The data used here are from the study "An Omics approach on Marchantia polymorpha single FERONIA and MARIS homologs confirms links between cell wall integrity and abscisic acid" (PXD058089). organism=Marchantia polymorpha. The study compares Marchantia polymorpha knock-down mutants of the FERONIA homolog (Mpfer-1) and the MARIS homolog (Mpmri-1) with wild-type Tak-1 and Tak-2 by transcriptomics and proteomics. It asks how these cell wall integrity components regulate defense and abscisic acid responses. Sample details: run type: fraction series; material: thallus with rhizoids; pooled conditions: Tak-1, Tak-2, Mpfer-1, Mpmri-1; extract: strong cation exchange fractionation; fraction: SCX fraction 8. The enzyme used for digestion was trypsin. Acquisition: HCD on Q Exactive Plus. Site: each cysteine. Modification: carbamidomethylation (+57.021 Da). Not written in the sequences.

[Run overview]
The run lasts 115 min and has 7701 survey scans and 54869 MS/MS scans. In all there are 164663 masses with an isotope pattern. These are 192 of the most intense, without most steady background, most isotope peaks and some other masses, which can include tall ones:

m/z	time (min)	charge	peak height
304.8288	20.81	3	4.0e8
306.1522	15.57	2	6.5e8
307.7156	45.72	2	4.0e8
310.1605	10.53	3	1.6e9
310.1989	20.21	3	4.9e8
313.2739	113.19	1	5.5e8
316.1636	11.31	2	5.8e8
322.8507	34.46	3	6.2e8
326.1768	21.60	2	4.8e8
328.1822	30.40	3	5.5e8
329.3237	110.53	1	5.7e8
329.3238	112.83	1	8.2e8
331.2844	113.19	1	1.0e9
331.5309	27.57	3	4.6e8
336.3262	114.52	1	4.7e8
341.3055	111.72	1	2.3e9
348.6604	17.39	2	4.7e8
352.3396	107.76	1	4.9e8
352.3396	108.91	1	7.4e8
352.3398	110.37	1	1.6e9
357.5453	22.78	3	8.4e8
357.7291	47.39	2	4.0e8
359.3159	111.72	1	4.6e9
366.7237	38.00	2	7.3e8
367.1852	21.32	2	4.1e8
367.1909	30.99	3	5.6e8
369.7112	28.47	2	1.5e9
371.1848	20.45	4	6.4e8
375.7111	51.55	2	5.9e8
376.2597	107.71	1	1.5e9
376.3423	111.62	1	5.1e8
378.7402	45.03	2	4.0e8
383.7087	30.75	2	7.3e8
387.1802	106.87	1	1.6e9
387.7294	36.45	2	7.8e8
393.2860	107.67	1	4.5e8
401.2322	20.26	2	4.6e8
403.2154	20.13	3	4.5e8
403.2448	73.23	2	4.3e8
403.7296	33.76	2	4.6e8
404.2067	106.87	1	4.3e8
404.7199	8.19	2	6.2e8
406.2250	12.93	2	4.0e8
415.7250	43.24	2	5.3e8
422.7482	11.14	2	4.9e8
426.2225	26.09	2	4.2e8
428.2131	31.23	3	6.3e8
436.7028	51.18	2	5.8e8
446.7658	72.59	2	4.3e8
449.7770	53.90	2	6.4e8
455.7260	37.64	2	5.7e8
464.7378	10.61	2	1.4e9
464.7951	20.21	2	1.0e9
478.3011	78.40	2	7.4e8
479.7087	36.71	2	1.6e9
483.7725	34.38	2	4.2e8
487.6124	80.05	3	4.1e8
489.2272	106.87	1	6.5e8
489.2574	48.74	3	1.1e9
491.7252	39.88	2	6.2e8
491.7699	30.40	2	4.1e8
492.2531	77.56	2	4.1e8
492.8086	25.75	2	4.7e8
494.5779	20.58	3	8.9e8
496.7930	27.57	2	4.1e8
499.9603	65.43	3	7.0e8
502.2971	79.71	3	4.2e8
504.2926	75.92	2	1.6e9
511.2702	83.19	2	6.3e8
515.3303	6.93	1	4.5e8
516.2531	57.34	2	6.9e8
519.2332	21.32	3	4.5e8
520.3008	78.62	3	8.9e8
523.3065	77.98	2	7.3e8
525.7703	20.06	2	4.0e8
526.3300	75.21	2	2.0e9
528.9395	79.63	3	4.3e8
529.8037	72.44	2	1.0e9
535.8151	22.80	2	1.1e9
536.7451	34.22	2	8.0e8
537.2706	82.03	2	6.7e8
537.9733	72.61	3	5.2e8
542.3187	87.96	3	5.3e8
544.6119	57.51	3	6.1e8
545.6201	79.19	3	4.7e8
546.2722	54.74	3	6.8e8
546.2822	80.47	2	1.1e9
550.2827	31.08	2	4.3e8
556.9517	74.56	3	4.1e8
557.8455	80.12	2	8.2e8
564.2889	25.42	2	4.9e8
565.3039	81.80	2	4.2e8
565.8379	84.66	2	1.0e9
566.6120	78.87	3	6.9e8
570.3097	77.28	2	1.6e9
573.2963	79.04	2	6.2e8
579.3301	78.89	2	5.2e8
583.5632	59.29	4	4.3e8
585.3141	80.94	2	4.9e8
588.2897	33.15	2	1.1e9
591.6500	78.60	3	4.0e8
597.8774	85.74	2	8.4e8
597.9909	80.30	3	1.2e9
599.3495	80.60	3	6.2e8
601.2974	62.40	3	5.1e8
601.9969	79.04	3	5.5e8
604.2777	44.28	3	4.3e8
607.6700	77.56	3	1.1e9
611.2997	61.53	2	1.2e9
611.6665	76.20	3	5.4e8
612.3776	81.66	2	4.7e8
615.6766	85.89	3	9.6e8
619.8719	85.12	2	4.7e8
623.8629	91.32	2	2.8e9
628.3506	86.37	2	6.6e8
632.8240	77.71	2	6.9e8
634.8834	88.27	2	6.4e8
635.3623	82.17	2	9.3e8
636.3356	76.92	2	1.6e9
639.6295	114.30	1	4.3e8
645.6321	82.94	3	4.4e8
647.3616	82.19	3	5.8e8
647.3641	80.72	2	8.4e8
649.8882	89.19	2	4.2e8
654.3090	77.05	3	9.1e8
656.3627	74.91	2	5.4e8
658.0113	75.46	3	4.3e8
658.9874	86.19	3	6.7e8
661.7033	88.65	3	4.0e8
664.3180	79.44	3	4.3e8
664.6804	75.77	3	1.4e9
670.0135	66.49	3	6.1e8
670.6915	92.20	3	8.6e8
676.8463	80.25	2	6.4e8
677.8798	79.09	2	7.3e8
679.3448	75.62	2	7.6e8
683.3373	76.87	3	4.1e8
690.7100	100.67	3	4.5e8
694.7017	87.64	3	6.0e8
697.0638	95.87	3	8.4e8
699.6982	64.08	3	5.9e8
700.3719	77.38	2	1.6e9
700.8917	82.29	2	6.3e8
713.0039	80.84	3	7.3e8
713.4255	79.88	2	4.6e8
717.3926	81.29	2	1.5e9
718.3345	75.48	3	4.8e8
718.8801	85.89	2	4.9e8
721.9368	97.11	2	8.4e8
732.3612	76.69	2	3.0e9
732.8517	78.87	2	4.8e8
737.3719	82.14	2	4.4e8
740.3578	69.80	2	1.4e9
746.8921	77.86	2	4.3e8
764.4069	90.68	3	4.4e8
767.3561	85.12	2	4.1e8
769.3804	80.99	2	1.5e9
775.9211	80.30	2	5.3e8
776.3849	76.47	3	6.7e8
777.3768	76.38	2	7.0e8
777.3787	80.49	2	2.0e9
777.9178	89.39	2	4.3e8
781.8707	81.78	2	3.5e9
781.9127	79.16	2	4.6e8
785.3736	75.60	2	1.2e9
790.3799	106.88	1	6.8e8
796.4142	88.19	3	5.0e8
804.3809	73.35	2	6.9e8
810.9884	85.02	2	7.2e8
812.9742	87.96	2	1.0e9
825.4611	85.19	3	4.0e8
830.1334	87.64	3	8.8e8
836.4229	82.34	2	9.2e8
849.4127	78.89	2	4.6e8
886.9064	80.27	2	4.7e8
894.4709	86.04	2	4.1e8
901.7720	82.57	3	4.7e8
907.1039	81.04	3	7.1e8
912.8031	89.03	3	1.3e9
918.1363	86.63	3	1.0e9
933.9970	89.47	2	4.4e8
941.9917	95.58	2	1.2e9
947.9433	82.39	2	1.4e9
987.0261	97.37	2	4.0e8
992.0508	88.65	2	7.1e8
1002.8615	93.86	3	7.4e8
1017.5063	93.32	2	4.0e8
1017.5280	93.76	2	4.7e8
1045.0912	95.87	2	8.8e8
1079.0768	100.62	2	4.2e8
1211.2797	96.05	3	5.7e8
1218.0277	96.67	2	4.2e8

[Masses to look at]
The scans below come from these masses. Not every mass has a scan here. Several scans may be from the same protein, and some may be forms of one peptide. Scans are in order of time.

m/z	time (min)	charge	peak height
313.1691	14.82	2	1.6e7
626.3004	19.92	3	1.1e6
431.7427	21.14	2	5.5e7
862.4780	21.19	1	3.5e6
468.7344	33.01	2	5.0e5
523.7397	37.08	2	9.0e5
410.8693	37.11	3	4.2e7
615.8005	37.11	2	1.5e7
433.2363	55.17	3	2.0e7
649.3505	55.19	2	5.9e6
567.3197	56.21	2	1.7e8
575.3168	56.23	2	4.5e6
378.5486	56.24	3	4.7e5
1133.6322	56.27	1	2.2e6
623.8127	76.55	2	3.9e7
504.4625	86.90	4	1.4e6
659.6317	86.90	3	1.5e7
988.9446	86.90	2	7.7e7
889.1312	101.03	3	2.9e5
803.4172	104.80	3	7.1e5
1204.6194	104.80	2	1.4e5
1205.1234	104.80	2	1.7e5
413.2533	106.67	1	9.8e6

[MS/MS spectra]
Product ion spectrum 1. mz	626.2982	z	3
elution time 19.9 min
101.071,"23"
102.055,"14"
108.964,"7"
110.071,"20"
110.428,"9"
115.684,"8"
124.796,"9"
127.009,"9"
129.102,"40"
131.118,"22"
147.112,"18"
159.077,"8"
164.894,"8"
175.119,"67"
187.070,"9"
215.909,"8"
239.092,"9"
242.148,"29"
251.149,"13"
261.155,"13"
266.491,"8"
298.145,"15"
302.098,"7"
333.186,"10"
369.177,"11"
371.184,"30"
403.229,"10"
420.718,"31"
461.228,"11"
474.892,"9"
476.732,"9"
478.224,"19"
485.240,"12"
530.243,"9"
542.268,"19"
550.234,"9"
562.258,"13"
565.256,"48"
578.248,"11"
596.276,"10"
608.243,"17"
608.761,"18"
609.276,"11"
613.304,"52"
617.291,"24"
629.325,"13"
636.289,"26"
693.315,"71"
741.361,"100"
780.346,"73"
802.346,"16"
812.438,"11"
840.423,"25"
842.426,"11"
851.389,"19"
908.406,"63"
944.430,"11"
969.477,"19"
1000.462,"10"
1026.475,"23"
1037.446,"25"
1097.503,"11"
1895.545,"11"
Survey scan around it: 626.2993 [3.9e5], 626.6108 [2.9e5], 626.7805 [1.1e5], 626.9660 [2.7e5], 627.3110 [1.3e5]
Putative peptide: RPSNSAQVEGASGASTSDR (prob. 99%)
From: AAA+ ATPase domain-containing protein (AXG93_1515s1050, A0A176WPP7)
Ions assigned:
* 101.07 = immonium Q
* 102.06 = immonium E
* 159.08 = int(SA)
* 175.12 = y1
* 187.07 = int(EG)
* 371.18 = b7++
* 420.72 = b8++
* 478.22 = y4
* 485.24 = b9++
* 542.27 = b5
* 565.26 = y5
* 596.28 = b6-NH3
* 613.30 = b6
* 636.29 = y6
* 693.32 = y7
* 741.36 = b7
* 780.35 = y8
* 812.44 = a8
* 840.42 = b8
* 851.39 = y9
* 908.41 = y10
* 969.48 = b9
* 1037.45 = y11

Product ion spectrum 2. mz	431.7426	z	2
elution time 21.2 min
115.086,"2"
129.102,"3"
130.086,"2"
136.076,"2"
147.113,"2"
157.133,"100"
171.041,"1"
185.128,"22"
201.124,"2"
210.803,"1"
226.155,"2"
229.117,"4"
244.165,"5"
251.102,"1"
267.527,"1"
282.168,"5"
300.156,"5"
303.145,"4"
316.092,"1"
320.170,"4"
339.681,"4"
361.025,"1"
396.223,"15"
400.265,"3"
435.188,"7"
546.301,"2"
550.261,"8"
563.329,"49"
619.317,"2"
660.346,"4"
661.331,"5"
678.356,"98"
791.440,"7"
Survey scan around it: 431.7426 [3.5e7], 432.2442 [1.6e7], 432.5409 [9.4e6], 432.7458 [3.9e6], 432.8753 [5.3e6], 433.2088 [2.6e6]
Putative peptide: ALDYRPK (prob. 99%)
From: Serine hydroxymethyltransferase (AXG93_313s1130, A0A176VGA1)
Ions assigned:
* 129.10 = y1-H2O
* 130.09 = y1-NH3
* 136.08 = immonium Y
* 147.11 = y1
* 157.13 = a2
* 185.13 = b2
* 201.12 = int(LD-CO)
* 226.16 = y2-H2O
* 229.12 = int(LD)
* 244.17 = y2
* 282.17 = y4++
* 300.16 = b3
* 320.17 = int(YR)
* 339.68 = y5++
* 396.22 = y6++
* 400.27 = y3
* 546.30 = y4-NH3
* 563.33 = y4
* 619.32 = b5
* 660.35 = y5-H2O
* 661.33 = y5-NH3
* 678.36 = y5
* 791.44 = y6

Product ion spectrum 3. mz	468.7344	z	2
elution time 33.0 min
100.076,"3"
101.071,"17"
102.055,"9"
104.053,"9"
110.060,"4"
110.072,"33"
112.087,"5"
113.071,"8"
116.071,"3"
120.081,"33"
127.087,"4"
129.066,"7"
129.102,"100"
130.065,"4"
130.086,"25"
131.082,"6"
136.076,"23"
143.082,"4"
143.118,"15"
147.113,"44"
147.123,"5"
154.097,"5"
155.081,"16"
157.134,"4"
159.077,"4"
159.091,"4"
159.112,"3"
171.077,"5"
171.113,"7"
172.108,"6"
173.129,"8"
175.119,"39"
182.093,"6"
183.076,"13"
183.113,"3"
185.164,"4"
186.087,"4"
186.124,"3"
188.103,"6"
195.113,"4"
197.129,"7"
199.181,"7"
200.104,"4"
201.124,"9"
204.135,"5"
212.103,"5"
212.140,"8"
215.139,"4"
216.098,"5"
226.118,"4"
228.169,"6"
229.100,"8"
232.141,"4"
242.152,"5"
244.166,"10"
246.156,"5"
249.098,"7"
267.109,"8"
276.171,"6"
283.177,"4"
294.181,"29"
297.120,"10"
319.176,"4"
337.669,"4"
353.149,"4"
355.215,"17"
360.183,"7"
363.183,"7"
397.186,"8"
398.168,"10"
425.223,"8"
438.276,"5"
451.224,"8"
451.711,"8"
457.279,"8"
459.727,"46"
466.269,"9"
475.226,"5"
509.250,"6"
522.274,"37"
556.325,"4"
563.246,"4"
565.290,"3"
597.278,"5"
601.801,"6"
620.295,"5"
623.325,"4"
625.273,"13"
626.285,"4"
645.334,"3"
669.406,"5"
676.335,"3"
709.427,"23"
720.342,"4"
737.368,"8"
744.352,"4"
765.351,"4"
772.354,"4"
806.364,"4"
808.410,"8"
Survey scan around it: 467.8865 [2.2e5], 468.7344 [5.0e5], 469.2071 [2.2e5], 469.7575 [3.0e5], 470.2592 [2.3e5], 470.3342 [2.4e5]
Putative peptide: QANTPMFK (prob. 99%)
From: Serine hydroxymethyltransferase (AXG93_313s1130, A0A176VGA1)
Ions assigned:
* 101.07 = a1
* 104.05 = immonium M
* 120.08 = immonium F
* 129.10 = y1-H2O
* 130.09 = y1-NH3
* 147.11 = y1
* 172.11 = a2
* 182.09 = b2-H2O
* 183.08 = b2-NH3
* 200.10 = b2
* 276.17 = y2-H2O
* 294.18 = y2
* 297.12 = b3-NH3
* 360.18 = y6-H2O++
* 397.19 = b4-H2O
* 398.17 = b4-NH3
* 425.22 = y3
* 459.73 = prec-H2O++
* 522.27 = y4
* 623.33 = y5
* 625.27 = b6-H2O
* 720.34 = y6-NH3
* 737.37 = y6
* 772.35 = b7-H2O
* 808.41 = y7

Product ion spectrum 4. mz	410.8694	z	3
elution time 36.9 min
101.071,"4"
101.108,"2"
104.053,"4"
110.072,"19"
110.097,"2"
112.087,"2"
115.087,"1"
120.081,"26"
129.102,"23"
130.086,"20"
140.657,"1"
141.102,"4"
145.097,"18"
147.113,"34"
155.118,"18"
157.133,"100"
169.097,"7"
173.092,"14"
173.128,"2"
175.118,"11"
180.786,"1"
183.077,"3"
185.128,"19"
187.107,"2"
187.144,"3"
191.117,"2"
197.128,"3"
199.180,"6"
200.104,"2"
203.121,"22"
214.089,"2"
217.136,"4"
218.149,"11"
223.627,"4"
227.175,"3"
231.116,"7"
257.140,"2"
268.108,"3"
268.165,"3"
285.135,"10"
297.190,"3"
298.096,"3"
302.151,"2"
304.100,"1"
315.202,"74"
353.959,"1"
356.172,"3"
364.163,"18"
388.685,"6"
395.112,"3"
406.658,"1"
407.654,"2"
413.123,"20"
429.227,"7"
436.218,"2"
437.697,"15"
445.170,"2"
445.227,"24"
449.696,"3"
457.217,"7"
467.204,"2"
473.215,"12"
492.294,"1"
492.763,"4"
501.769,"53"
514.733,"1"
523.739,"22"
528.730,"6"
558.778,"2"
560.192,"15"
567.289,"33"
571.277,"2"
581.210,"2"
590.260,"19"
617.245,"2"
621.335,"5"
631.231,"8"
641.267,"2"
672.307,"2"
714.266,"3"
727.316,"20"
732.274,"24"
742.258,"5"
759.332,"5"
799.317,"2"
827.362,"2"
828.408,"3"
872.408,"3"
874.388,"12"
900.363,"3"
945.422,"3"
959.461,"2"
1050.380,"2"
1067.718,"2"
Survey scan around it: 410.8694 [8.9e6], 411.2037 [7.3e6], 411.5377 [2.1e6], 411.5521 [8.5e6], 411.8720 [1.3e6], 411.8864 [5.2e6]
Putative peptide: ALTAFHCDPAK (prob. 99%)
From: Serine hydroxymethyltransferase (AXG93_313s1130, A0A176VGA1)
Ions assigned:
* 101.11 = immonium K
* 110.07 = immonium H
* 120.08 = immonium F
* 129.10 = y1-H2O
* 130.09 = y1-NH3
* 141.10 = int(PA-CO)
* 145.10 = int(TA-CO)
* 147.11 = y1
* 157.13 = a2
* 169.10 = int(PA)
* 173.09 = int(TA)
* 185.13 = b2
* 218.15 = y2
* 257.14 = int(FH-CO)
* 268.17 = b3-H2O
* 285.14 = int(FH)
* 297.19 = y3-H2O
* 298.10 = int(HC)
* 315.20 = y3
* 356.17 = int(AFH)
* 364.16 = y6++
* 413.12 = int(HCD)
* 437.70 = y7++
* 449.70 = b8-H2O++
* 457.22 = int(TAFH)
* 473.22 = y8++
* 514.73 = y9-H2O++
* 523.74 = y9++
* 560.19 = int(FHCD)
* 571.28 = y10-H2O++
* 590.26 = y5
* 727.32 = y6
* 874.39 = y7
* 945.42 = y8

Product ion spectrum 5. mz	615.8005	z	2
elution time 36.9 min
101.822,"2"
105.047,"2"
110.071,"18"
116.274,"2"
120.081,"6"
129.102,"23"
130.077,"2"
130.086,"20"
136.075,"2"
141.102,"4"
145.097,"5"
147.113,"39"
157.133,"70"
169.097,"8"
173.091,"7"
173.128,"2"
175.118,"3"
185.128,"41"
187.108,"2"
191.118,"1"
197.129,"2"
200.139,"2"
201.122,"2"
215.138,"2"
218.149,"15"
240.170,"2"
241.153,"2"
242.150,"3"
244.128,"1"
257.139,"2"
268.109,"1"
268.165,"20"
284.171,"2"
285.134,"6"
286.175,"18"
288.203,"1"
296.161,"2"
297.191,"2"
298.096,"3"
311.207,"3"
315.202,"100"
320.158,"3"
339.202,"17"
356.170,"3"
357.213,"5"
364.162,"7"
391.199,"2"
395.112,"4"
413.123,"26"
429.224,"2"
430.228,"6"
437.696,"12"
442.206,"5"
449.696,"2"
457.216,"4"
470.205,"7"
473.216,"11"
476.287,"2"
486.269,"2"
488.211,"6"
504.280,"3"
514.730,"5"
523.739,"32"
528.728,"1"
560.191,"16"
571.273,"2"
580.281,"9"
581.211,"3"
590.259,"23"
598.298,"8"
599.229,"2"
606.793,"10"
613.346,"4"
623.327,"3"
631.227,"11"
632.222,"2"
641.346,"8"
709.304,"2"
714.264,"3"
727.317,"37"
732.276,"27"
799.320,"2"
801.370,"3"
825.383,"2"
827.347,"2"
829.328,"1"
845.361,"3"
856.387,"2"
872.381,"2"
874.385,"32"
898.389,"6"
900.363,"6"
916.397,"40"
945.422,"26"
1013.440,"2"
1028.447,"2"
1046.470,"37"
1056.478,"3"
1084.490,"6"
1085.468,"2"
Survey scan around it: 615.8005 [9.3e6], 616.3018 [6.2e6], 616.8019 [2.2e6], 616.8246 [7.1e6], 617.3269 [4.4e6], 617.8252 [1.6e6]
The same neutral mass as scan 4, at another charge and at about the same time. Shared peaks include that scan's y5, y6, y6++, y7, y7++, y8, y8++ and y9++.
Putative peptide: ALTAFHCDPAK (prob. 99%)
From: Serine hydroxymethyltransferase (AXG93_313s1130, A0A176VGA1)
Ions assigned:
* 110.07 = immonium H
* 120.08 = immonium F
* 129.10 = y1-H2O
* 130.09 = y1-NH3
* 141.10 = int(PA-CO)
* 145.10 = int(TA-CO)
* 147.11 = y1
* 157.13 = a2
* 169.10 = int(PA)
* 173.09 = int(TA)
* 185.13 = b2
* 197.13 = int(LT-H2O)
* 200.14 = y2-H2O
* 201.12 = y2-NH3
* 215.14 = int(LT)
* 218.15 = y2
* 257.14 = int(FH-CO)
* 268.17 = b3-H2O
* 285.13 = int(FH)
* 286.18 = b3
* 297.19 = y3-H2O
* 298.10 = int(HC)
* 315.20 = y3
* 320.16 = int(TAF)
* 339.20 = b4-H2O
* 356.17 = int(AFH)
* 357.21 = b4
* 364.16 = y6++
* 413.12 = int(HCD)
* 430.23 = y4
* 437.70 = y7++
* 449.70 = b8-H2O++
* 457.22 = int(TAFH)
* 473.22 = y8++
* 476.29 = a5
* 486.27 = b5-H2O
* 504.28 = b5
* 514.73 = y9-H2O++
* 523.74 = y9++
* 560.19 = int(FHCD)
* 571.27 = y10-H2O++
* 580.28 = y10++
* 590.26 = y5
* 606.79 = prec-H2O++
* 613.35 = a6
* 623.33 = b6-H2O
* 641.35 = b6
* 709.30 = y6-H2O
* 727.32 = y6
* 801.37 = b7
* 874.39 = y7
* 898.39 = b8-H2O
* 916.40 = b8
* 945.42 = y8
* 1013.44 = b9
* 1046.47 = y9
* 1084.49 = b10

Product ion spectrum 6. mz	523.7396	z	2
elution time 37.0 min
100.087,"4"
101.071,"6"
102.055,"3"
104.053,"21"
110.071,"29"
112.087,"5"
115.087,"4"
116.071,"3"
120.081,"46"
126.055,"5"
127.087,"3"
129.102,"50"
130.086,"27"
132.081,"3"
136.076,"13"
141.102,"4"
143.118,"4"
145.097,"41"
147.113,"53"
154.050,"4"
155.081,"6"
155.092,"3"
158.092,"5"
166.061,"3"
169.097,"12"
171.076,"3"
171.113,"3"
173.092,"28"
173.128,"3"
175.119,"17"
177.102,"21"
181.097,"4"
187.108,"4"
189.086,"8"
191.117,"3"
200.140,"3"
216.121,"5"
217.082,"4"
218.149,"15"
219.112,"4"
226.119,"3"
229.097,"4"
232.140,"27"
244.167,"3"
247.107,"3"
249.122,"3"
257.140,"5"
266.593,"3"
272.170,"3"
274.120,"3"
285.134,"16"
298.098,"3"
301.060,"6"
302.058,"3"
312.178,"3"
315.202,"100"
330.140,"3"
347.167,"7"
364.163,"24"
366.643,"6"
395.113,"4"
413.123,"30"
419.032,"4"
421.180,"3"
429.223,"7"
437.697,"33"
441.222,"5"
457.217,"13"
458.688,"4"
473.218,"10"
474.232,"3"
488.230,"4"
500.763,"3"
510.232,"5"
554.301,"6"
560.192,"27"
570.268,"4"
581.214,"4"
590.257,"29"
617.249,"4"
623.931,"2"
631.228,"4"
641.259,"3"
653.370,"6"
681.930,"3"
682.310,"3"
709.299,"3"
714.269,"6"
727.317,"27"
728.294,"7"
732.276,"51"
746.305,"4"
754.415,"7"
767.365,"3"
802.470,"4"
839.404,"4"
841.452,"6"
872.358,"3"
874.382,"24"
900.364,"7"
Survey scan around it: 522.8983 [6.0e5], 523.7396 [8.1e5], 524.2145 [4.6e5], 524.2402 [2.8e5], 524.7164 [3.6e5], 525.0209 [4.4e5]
Compared with scan 4, the neutral mass is about 184.12 Da lighter. The two peak together, so the shorter may have broken off the longer in the ion source. Shared peaks include that scan's y2, y3, y5, y6, y6++, y7, y7++ and y8++.
Putative peptide: TAFHCDPAK (prob. 99%)
From: Serine hydroxymethyltransferase (AXG93_313s1130, A0A176VGA1)
Ions assigned:
* 110.07 = immonium H
* 120.08 = immonium F
* 129.10 = y1-H2O
* 130.09 = y1-NH3
* 141.10 = int(PA-CO)
* 145.10 = a2
* 147.11 = y1
* 155.08 = b2-H2O
* 169.10 = int(PA)
* 173.09 = b2
* 191.12 = int(AF-CO)
* 200.14 = y2-H2O
* 218.15 = y2
* 219.11 = int(AF)
* 257.14 = int(FH-CO)
* 285.13 = int(FH)
* 298.10 = int(HC)
* 315.20 = y3
* 364.16 = y6++
* 366.64 = b6++
* 413.12 = int(HCD)
* 429.22 = a4
* 437.70 = y7++
* 457.22 = b4
* 473.22 = y8++
* 560.19 = int(FHCD)
* 590.26 = y5
* 617.25 = b5
* 714.27 = b6-H2O
* 727.32 = y6
* 732.28 = b6
* 874.38 = y7
* 900.36 = b8

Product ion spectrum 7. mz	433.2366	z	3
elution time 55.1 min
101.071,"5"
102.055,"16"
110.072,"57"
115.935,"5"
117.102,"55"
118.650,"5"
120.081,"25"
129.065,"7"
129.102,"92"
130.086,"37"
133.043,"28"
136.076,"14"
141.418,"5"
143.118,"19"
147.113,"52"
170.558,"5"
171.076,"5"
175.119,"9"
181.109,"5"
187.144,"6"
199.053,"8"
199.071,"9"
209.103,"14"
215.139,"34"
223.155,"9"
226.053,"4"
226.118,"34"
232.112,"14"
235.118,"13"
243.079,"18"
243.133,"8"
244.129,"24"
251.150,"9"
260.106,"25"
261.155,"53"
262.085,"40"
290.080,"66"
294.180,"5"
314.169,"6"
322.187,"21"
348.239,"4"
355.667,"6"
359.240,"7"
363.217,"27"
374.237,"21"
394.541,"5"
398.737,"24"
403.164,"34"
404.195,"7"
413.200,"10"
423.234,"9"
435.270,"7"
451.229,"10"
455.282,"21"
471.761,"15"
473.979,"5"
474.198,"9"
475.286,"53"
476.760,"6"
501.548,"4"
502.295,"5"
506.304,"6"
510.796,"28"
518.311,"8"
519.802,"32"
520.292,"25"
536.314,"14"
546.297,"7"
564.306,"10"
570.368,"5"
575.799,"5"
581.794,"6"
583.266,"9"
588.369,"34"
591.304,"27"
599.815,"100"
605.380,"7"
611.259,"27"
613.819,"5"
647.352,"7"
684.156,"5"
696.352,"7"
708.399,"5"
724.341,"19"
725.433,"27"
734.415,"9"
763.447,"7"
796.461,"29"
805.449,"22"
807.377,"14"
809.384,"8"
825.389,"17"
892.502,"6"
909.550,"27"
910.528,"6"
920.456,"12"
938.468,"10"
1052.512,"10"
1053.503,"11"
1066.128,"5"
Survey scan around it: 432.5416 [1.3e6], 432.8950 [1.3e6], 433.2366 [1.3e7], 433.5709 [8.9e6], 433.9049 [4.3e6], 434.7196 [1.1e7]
Putative peptide: VCELAHITLNK (prob. 99%)
From: Serine hydroxymethyltransferase (AXG93_313s1130, A0A176VGA1)
Ions assigned:
* 102.06 = immonium E
* 110.07 = immonium H
* 129.10 = y1-H2O
* 130.09 = y1-NH3
* 133.04 = immonium C(cam)
* 147.11 = y1
* 181.11 = int(AH-CO)
* 187.14 = int(IT-CO)
* 209.10 = int(AH)
* 215.14 = int(IT)
* 223.16 = int(HI-CO)
* 232.11 = a2
* 243.13 = int(EL)
* 244.13 = y2-NH3
* 251.15 = int(HI)
* 260.11 = b2
* 261.16 = y2
* 262.09 = int(CE-CO)
* 290.08 = int(CE)
* 314.17 = int(ELA)
* 322.19 = int(LAH)
* 355.67 = b6++
* 363.22 = y6++
* 374.24 = y3
* 398.74 = y7++
* 403.16 = int(CEL)
* 423.23 = int(AHIT)
* 435.27 = int(LAHI)
* 451.23 = int(ELAH)
* 455.28 = y8++
* 474.20 = int(CELA)
* 475.29 = y4
* 510.80 = y9-H2O++
* 519.80 = y9++
* 570.37 = y5-H2O
* 588.37 = y5
* 591.30 = y10-NH3++
* 599.82 = y10++
* 708.40 = y6-NH3
* 725.43 = y6
* 796.46 = y7
* 909.55 = y8

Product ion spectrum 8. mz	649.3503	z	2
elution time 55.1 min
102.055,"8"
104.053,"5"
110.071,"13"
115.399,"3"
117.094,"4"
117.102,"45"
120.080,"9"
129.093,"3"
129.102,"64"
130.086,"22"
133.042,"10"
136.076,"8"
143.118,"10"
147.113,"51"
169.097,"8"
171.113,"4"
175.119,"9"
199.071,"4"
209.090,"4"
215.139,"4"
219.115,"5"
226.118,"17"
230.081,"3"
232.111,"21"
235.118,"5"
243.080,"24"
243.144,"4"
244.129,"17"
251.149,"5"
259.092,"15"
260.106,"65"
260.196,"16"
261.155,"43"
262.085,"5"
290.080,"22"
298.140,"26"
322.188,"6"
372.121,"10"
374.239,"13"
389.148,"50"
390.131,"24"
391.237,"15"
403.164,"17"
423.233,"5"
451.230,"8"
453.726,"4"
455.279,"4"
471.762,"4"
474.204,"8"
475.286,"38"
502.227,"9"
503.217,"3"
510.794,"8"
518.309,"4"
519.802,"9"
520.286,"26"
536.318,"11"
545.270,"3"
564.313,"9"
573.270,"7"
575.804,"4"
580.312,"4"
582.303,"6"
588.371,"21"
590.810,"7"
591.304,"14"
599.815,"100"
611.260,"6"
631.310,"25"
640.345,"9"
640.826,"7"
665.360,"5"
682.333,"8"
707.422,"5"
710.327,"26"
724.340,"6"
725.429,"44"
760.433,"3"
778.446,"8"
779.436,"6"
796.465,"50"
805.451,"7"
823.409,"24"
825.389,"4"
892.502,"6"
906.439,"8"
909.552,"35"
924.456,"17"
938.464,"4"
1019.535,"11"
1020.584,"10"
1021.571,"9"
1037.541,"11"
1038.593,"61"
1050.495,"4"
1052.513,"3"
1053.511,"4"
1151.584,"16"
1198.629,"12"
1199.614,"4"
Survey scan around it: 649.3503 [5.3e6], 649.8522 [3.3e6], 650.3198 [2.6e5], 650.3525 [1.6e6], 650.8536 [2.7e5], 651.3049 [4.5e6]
The same neutral mass as scan 7, in a different charge state and at about the same time. Recurring here: that scan's y4, y5, y6, y7, y8, y8++, y9++ and y10++.
Putative peptide: VCELAHITLNK (prob. 99%)
From: Serine hydroxymethyltransferase (AXG93_313s1130, A0A176VGA1)
Ions assigned:
* 102.06 = immonium E
* 110.07 = immonium H
* 129.10 = y1-H2O
* 130.09 = y1-NH3
* 133.04 = immonium C(cam)
* 147.11 = y1
* 215.14 = int(IT)
* 232.11 = a2
* 243.14 = y2-H2O
* 244.13 = y2-NH3
* 251.15 = int(HI)
* 260.11 = b2
* 261.16 = y2
* 262.09 = int(CE-CO)
* 290.08 = int(CE)
* 322.19 = int(LAH)
* 374.24 = y3
* 389.15 = b3
* 403.16 = int(CEL)
* 423.23 = int(AHIT)
* 451.23 = int(ELAH)
* 453.73 = b8-H2O++
* 455.28 = y8++
* 474.20 = int(CELA)
* 475.29 = y4
* 502.23 = b4
* 510.79 = y9-H2O++
* 519.80 = y9++
* 545.27 = a5
* 573.27 = b5
* 588.37 = y5
* 590.81 = y10-H2O++
* 591.30 = y10-NH3++
* 599.82 = y10++
* 640.35 = prec-H2O++
* 682.33 = a6
* 707.42 = y6-H2O
* 710.33 = b6
* 725.43 = y6
* 779.44 = y7-NH3
* 796.47 = y7
* 823.41 = b7
* 909.55 = y8
* 924.46 = b8
* 1019.54 = b9-H2O
* 1020.58 = y9-H2O
* 1021.57 = y9-NH3
* 1037.54 = b9
* 1038.59 = y9
* 1151.58 = b10
* 1198.63 = y10

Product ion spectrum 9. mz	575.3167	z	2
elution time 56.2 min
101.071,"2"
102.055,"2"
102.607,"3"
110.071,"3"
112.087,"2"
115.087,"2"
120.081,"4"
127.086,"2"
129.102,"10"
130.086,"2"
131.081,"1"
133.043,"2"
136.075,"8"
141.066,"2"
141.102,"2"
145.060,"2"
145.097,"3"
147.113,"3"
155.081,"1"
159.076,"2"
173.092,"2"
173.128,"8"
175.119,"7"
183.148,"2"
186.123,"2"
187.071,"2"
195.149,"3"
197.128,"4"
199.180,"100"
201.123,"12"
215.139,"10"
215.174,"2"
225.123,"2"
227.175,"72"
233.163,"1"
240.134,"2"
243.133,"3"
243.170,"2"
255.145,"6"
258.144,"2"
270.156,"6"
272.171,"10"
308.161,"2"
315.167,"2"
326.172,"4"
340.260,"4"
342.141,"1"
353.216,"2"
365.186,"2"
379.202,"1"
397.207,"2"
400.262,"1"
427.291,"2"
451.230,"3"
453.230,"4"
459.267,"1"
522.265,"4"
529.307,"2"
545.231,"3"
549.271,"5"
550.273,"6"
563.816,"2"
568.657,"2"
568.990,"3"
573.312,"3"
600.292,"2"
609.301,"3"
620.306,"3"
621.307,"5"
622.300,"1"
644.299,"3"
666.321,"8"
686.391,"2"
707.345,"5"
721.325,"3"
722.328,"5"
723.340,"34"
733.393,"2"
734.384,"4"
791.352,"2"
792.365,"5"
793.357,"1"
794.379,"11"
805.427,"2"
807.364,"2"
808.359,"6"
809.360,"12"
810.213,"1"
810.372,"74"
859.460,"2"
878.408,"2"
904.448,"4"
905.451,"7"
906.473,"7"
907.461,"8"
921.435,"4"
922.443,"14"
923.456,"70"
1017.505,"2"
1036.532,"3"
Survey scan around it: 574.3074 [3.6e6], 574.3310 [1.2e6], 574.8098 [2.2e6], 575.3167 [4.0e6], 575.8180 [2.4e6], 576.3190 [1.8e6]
Putative peptide: unassigned

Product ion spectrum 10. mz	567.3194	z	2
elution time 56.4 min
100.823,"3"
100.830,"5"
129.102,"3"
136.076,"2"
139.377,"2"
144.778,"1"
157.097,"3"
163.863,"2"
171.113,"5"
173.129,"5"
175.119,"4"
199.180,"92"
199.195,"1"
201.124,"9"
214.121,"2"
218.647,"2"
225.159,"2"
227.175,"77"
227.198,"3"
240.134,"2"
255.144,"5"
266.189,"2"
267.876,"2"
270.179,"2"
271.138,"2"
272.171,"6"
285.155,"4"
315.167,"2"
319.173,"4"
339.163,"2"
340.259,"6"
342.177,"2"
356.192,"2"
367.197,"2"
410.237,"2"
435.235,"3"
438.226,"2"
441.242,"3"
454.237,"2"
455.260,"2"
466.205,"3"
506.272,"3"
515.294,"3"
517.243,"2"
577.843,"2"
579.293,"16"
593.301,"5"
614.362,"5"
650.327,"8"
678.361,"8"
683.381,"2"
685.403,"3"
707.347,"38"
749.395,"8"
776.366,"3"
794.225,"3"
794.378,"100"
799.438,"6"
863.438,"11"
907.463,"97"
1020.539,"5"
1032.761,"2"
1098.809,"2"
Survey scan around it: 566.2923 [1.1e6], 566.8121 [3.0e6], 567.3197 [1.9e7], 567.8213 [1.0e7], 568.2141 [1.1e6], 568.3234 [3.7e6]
Putative peptide: LIISGGSAYPR (prob. 99%)
From: Serine hydroxymethyltransferase (AXG93_313s1130, A0A176VGA1)
Ions assigned:
* 136.08 = immonium Y
* 173.13 = int(IS-CO)
* 175.12 = y1
* 199.18 = a2
* 201.12 = int(IS)
* 227.18 = b2
* 255.14 = y2-NH3
* 272.17 = y2
* 315.17 = int(ISGG)
* 340.26 = b3
* 435.24 = y3
* 454.24 = y9++
* 506.27 = y4
* 593.30 = y5
* 650.33 = y6
* 707.35 = y7
* 776.37 = y8-H2O
* 794.38 = y8
* 907.46 = y9
* 1020.54 = y10
Likely co-fragmented peptide: LGVNAVIM[+15.9949]GSR [z=2] - b2 171.11, b3 270.18, y3 319.17, b5 455.26, y4 466.21, y5 579.29, y6 678.36, y7 749.40, y8 863.44

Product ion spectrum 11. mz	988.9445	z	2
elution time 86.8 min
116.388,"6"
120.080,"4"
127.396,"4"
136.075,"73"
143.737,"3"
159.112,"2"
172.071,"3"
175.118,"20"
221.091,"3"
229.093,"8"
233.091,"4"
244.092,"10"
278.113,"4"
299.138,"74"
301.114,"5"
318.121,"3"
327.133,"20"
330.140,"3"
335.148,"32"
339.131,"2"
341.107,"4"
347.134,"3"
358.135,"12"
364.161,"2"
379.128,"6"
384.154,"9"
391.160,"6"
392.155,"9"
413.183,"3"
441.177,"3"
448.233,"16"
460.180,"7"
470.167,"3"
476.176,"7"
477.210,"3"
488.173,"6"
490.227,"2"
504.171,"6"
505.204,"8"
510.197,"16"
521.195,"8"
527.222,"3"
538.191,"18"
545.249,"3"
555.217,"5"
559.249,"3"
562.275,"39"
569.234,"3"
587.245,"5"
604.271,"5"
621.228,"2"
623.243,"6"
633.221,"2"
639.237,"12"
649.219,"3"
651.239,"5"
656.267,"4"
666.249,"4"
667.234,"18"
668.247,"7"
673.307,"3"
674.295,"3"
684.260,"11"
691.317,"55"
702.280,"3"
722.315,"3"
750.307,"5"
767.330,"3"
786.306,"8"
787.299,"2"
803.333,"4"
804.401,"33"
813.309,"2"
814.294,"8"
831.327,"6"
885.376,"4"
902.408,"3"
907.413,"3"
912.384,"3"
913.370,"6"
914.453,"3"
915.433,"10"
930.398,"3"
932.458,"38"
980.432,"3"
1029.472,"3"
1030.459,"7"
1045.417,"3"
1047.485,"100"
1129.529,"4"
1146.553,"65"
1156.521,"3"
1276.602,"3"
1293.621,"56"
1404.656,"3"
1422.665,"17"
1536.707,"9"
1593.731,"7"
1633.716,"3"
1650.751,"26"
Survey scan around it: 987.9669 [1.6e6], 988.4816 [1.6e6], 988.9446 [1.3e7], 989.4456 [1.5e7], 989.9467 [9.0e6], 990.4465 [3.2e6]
Putative peptide: YYGGNEFVDQIENLCR (prob. 99%)
From: Serine hydroxymethyltransferase (AXG93_313s1130, A0A176VGA1)
Ions assigned:
* 120.08 = immonium F
* 136.08 = immonium Y
* 172.07 = int(GN)
* 175.12 = y1
* 221.09 = int(YG)
* 229.09 = int(GGN)
* 244.09 = int(NE)
* 278.11 = int(YGG)
* 299.14 = a2
* 301.11 = int(GNE)
* 318.12 = y2-NH3
* 327.13 = b2
* 335.15 = y2
* 358.14 = int(GGNE)
* 384.15 = b3
* 391.16 = int(NEF)
* 392.16 = int(YGGN)
* 413.18 = a4
* 441.18 = b4
* 448.23 = y3
* 490.23 = int(NEFV)
* 527.22 = a5
* 538.19 = b5-NH3
* 545.25 = y4-NH3
* 555.22 = b5
* 562.28 = y4
* 656.27 = a6
* 666.25 = b6-H2O
* 667.23 = b6-NH3
* 673.31 = y5-H2O
* 674.30 = y5-NH3
* 684.26 = b6
* 691.32 = y5
* 803.33 = a7
* 804.40 = y6
* 814.29 = b7-NH3
* 831.33 = b7
* 907.41 = y15++
* 912.38 = b8-H2O
* 913.37 = b8-NH3
* 914.45 = y7-H2O
* 915.43 = y7-NH3
* 930.40 = b8
* 932.46 = y7
* 980.43 = prec-NH3++
* 1029.47 = y8-H2O
* 1030.46 = y8-NH3
* 1045.42 = b9
* 1047.49 = y8
* 1129.53 = y9-NH3
* 1146.55 = y9
* 1276.60 = y10-NH3
* 1293.62 = y10
* 1404.66 = y11-H2O
* 1422.67 = y11
* 1536.71 = y12
* 1593.73 = y13
* 1633.72 = y14-NH3
* 1650.75 = y14

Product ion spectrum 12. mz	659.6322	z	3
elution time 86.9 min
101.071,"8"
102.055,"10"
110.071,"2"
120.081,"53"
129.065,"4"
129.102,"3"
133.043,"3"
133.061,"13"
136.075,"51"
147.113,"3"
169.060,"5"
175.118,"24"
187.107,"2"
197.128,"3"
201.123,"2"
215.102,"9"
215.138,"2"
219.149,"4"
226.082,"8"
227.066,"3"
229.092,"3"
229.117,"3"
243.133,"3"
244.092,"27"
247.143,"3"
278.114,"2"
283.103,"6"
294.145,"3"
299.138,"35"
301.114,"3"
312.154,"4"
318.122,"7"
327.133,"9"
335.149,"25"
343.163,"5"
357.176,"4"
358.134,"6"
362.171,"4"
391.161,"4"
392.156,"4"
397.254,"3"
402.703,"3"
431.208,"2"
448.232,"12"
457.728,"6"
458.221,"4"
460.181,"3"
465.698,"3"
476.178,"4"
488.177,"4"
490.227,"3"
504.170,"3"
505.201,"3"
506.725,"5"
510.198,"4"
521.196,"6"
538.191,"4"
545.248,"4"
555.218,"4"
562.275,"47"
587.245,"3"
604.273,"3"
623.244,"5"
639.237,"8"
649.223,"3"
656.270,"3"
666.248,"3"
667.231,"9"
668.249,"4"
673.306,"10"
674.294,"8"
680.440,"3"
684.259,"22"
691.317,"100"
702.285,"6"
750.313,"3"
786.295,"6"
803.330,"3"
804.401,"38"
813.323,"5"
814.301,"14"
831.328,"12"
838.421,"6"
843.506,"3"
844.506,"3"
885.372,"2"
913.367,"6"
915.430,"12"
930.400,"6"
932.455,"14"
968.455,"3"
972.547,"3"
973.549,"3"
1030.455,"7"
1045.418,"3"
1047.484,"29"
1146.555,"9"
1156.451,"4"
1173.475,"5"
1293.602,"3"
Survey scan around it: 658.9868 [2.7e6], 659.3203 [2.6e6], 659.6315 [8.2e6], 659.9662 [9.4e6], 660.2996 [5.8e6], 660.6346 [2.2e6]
The same neutral mass as scan 11, at another charge and at about the same time. The peaks in common include that scan's y2, y3, y4, y5, y6, y7, y8 and y9.
Putative peptide: YYGGNEFVDQIENLCR (prob. 99%)
From: Serine hydroxymethyltransferase (AXG93_313s1130, A0A176VGA1)
Ions assigned:
* 101.07 = immonium Q
* 102.06 = immonium E
* 120.08 = immonium F
* 133.04 = immonium C(cam)
* 136.08 = immonium Y
* 175.12 = y1
* 187.11 = int(VD-CO)
* 215.10 = int(VD)
* 215.14 = int(IE-CO)
* 219.15 = int(FV-CO)
* 226.08 = int(NE-H2O)
* 229.09 = int(GGN)
* 243.13 = int(IE)
* 244.09 = int(NE)
* 247.14 = int(FV)
* 278.11 = int(YGG)
* 299.14 = a2
* 318.12 = y2-NH3
* 327.13 = b2
* 335.15 = y2
* 343.16 = int(VDQ)
* 357.18 = int(DQI)
* 358.13 = int(GGNE)
* 362.17 = int(FVD)
* 391.16 = int(NEF)
* 392.16 = int(YGGN)
* 402.70 = y6++
* 431.21 = y3-NH3
* 448.23 = y3
* 457.73 = y7-H2O++
* 458.22 = y7-NH3++
* 490.23 = int(NEFV)
* 538.19 = b5-NH3
* 545.25 = y4-NH3
* 555.22 = b5
* 562.28 = y4
* 656.27 = a6
* 666.25 = b6-H2O
* 667.23 = b6-NH3
* 673.31 = y5-H2O
* 674.29 = y5-NH3
* 684.26 = b6
* 691.32 = y5
* 803.33 = a7
* 804.40 = y6
* 813.32 = b7-H2O
* 814.30 = b7-NH3
* 831.33 = b7
* 913.37 = b8-NH3
* 915.43 = y7-NH3
* 930.40 = b8
* 932.46 = y7
* 1030.46 = y8-NH3
* 1045.42 = b9
* 1047.48 = y8
* 1146.56 = y9
* 1156.45 = b10-NH3
* 1173.48 = b10
Likely co-fragmented peptide: EGNPSMGCAVEYAVLHLK [z=3] - y1 147.11, b3 301.11, y3 397.25, y6 680.44, y7 843.51, y8 972.55

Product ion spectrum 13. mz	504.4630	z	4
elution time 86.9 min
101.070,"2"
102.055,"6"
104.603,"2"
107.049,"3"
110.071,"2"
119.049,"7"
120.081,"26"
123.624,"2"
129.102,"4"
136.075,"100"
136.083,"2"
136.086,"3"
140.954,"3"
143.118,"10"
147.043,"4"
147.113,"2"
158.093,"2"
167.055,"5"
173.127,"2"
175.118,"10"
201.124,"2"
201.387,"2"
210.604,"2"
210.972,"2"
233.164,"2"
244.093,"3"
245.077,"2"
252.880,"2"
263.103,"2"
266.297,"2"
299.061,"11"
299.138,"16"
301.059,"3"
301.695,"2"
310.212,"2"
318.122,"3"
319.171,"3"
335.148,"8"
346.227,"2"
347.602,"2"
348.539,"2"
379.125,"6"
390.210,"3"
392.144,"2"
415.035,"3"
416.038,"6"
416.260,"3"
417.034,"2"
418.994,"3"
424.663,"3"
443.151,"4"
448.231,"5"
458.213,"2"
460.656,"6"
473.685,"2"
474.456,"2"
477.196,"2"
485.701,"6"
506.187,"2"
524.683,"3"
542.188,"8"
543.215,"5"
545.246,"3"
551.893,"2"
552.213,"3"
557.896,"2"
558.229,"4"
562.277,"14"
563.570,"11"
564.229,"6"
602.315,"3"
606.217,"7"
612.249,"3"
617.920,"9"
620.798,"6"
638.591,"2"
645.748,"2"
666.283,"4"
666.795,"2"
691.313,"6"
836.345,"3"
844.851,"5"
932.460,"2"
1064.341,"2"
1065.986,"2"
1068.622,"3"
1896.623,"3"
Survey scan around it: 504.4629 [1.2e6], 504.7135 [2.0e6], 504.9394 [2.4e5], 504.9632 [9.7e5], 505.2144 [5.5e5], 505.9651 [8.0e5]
Relative to scan 12, the neutral mass is about 37.95 Da heavier. The peaks in common include scan 12's y1, y2, y3, y4, y5 and y7.
Putative peptide: YYGGNEFVDQIENLCR with a calcium ion in place of two protons (+37.947 Da) (unlocalised) (prob. 90%)
From: Serine hydroxymethyltransferase (AXG93_313s1130, A0A176VGA1)
Ions assigned:
* 101.07 = immonium Q
* 102.06 = immonium E
* 120.08 = immonium F
* 136.08 = immonium Y
* 158.09 = y1-NH3
* 175.12 = y1
* 244.09 = int(NE)
* 299.14 = a2
* 318.12 = y2-NH3
* 335.15 = y2
* 448.23 = y3
* 458.21 = y7-NH3++
* 543.22 = y8++
* 545.25 = y4-NH3
* 562.28 = y4
* 666.28 = y10++
* 691.31 = y5
* 836.35 = y14-NH3++
* 844.85 = y14++
* 932.46 = y7

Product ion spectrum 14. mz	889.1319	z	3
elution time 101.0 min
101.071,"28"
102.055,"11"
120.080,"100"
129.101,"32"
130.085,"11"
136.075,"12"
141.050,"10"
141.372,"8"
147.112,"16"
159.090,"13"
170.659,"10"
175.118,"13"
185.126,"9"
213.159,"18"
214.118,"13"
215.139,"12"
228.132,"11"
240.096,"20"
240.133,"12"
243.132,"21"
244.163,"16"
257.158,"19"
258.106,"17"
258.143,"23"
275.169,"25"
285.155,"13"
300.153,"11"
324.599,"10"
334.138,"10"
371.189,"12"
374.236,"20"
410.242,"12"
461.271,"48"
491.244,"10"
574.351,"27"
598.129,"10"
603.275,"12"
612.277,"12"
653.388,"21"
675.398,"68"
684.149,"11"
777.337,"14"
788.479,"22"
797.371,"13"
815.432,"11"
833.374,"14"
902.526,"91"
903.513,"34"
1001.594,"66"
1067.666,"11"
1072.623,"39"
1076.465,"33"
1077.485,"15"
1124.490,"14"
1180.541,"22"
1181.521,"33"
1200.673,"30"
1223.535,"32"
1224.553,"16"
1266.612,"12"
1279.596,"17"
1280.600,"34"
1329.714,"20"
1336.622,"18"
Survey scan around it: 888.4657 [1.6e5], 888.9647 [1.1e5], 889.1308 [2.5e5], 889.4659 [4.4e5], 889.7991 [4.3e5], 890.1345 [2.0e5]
Putative peptide: EKDFEQIADFLEQAVNITLSVQK (prob. 99%)
From: Serine hydroxymethyltransferase (AXG93_313s1130, A0A176VGA1)
Ions assigned:
* 101.07 = immonium Q
* 102.06 = a1
* 120.08 = immonium F
* 129.10 = y1-H2O
* 130.09 = y1-NH3
* 147.11 = y1
* 185.13 = int(IA)
* 214.12 = int(VN)
* 215.14 = int(IT)
* 228.13 = int(NI)
* 240.10 = int(EQ-H2O)
* 240.13 = b2-H2O
* 243.13 = int(LE)
* 257.16 = y2-H2O
* 258.11 = int(EQ)
* 258.14 = b2
* 275.17 = y2
* 285.16 = int(AVN)
* 300.15 = int(IAD)
* 334.14 = int(ADF)
* 371.19 = int(EQI)
* 374.24 = y3
* 461.27 = y4
* 574.35 = y5
* 603.28 = b10-H2O++
* 612.28 = b10++
* 675.40 = y6
* 777.34 = b6
* 788.48 = y7
* 797.37 = b13++
* 902.53 = y8
* 1001.59 = y9
* 1072.62 = y10
* 1076.47 = b9
* 1200.67 = y11
* 1223.54 = b10
* 1329.71 = y12
* 1336.62 = b11

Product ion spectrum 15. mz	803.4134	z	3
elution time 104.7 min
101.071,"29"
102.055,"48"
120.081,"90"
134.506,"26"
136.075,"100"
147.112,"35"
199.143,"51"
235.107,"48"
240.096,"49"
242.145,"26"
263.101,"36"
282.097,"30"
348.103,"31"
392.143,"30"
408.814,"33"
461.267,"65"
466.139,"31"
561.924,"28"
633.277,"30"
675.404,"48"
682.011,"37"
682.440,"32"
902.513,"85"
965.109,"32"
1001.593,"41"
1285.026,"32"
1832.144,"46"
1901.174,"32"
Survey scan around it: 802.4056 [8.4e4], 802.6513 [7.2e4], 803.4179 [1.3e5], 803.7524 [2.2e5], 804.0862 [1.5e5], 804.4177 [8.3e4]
Compared with scan 14, this peptide measures about 257.16 Da lighter. Recurring here: scan 14's y1, y4, y6, y8 and y9.
Putative peptide: DFEQIADFLEQAVNITLSVQK (prob. 90%)
From: Serine hydroxymethyltransferase (AXG93_313s1130, A0A176VGA1)
Ions assigned:
* 101.07 = immonium Q
* 102.06 = immonium E
* 120.08 = immonium F
* 147.11 = y1
* 235.11 = a2
* 263.10 = b2
* 392.14 = b3
* 461.27 = y4
* 633.28 = b5
* 675.40 = y6
* 902.51 = y8
* 1001.59 = y9

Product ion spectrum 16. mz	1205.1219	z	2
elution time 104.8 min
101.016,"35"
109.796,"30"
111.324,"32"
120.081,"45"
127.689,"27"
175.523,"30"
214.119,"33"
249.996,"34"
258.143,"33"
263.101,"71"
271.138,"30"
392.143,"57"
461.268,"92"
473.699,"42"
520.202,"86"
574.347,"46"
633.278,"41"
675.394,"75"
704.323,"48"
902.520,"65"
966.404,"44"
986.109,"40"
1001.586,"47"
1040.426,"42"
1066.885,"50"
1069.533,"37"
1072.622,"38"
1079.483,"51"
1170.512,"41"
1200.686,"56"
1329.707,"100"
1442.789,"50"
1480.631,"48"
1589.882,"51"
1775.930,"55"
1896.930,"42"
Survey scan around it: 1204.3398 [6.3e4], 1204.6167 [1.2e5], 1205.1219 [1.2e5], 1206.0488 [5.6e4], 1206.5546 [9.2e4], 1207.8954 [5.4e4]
Putative peptide: DFEQIADFLEQAVNITLSVQK at M+1 (prob. 99%)
From: Serine hydroxymethyltransferase (AXG93_313s1130, A0A176VGA1)
Ions assigned:
* 120.08 = immonium F
* 258.14 = y2-NH3
* 263.10 = b2
* 392.14 = b3
* 461.27 = y4
* 520.20 = b4
* 574.35 = y5
* 633.28 = b5
* 675.39 = y6
* 704.32 = b6
* 902.52 = y8
* 966.40 = b8
* 1001.59 = y9
* 1072.62 = y10
* 1079.48 = b9
* 1200.69 = y11
* 1329.71 = y12
* 1442.79 = y13
* 1589.88 = y14
* 1775.93 = y16

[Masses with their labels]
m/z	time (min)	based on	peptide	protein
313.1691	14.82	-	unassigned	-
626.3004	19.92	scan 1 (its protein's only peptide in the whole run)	RPSNSAQVEGASGASTSDR	AAA+ ATPase domain-containing protein (A0A176WPP7) (rests on one peptide)
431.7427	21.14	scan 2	ALDYRPK	Serine hydroxymethyltransferase (A0A176VGA1)
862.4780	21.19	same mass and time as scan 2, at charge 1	ALDYRPK	Serine hydroxymethyltransferase (A0A176VGA1)
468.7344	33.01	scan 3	QANTPMFK	Serine hydroxymethyltransferase (A0A176VGA1)
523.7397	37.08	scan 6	TAFHCDPAK	Serine hydroxymethyltransferase (A0A176VGA1)
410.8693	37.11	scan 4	ALTAFHCDPAK	Serine hydroxymethyltransferase (A0A176VGA1)
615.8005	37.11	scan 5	ALTAFHCDPAK	Serine hydroxymethyltransferase (A0A176VGA1)
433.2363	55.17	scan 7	VCELAHITLNK	Serine hydroxymethyltransferase (A0A176VGA1)
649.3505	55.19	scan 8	VCELAHITLNK	Serine hydroxymethyltransferase (A0A176VGA1)
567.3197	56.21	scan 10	LIISGGSAYPR	Serine hydroxymethyltransferase (A0A176VGA1)
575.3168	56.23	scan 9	unassigned	-
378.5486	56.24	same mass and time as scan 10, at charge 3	LIISGGSAYPR	Serine hydroxymethyltransferase (A0A176VGA1)
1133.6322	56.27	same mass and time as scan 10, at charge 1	LIISGGSAYPR	Serine hydroxymethyltransferase (A0A176VGA1)
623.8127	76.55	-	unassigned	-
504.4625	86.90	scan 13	YYGGNEFVDQIENLCR + a calcium ion in place of two protons (+37.947 Da) (site open)	Serine hydroxymethyltransferase (A0A176VGA1)
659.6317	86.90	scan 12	YYGGNEFVDQIENLCR	Serine hydroxymethyltransferase (A0A176VGA1)
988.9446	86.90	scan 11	YYGGNEFVDQIENLCR	Serine hydroxymethyltransferase (A0A176VGA1)
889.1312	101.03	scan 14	EKDFEQIADFLEQAVNITLSVQK	Serine hydroxymethyltransferase (A0A176VGA1)
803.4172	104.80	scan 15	DFEQIADFLEQAVNITLSVQK	Serine hydroxymethyltransferase (A0A176VGA1)
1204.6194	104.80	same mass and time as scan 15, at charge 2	DFEQIADFLEQAVNITLSVQK	Serine hydroxymethyltransferase (A0A176VGA1)
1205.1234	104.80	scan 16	DFEQIADFLEQAVNITLSVQK at M+1	Serine hydroxymethyltransferase (A0A176VGA1)
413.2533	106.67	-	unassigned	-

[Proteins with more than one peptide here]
- Scans 2, 3, 4, 5, 6, 7, 8, 10, 11, 12, 13, 14, 15 and 16: 9 peptides of Serine hydroxymethyltransferase (AXG93_313s1130, A0A176VGA1). These scans cover residues 68-83, 86-96, 177-194, 305-312, 363-373 and 402-424 of its 473 residues.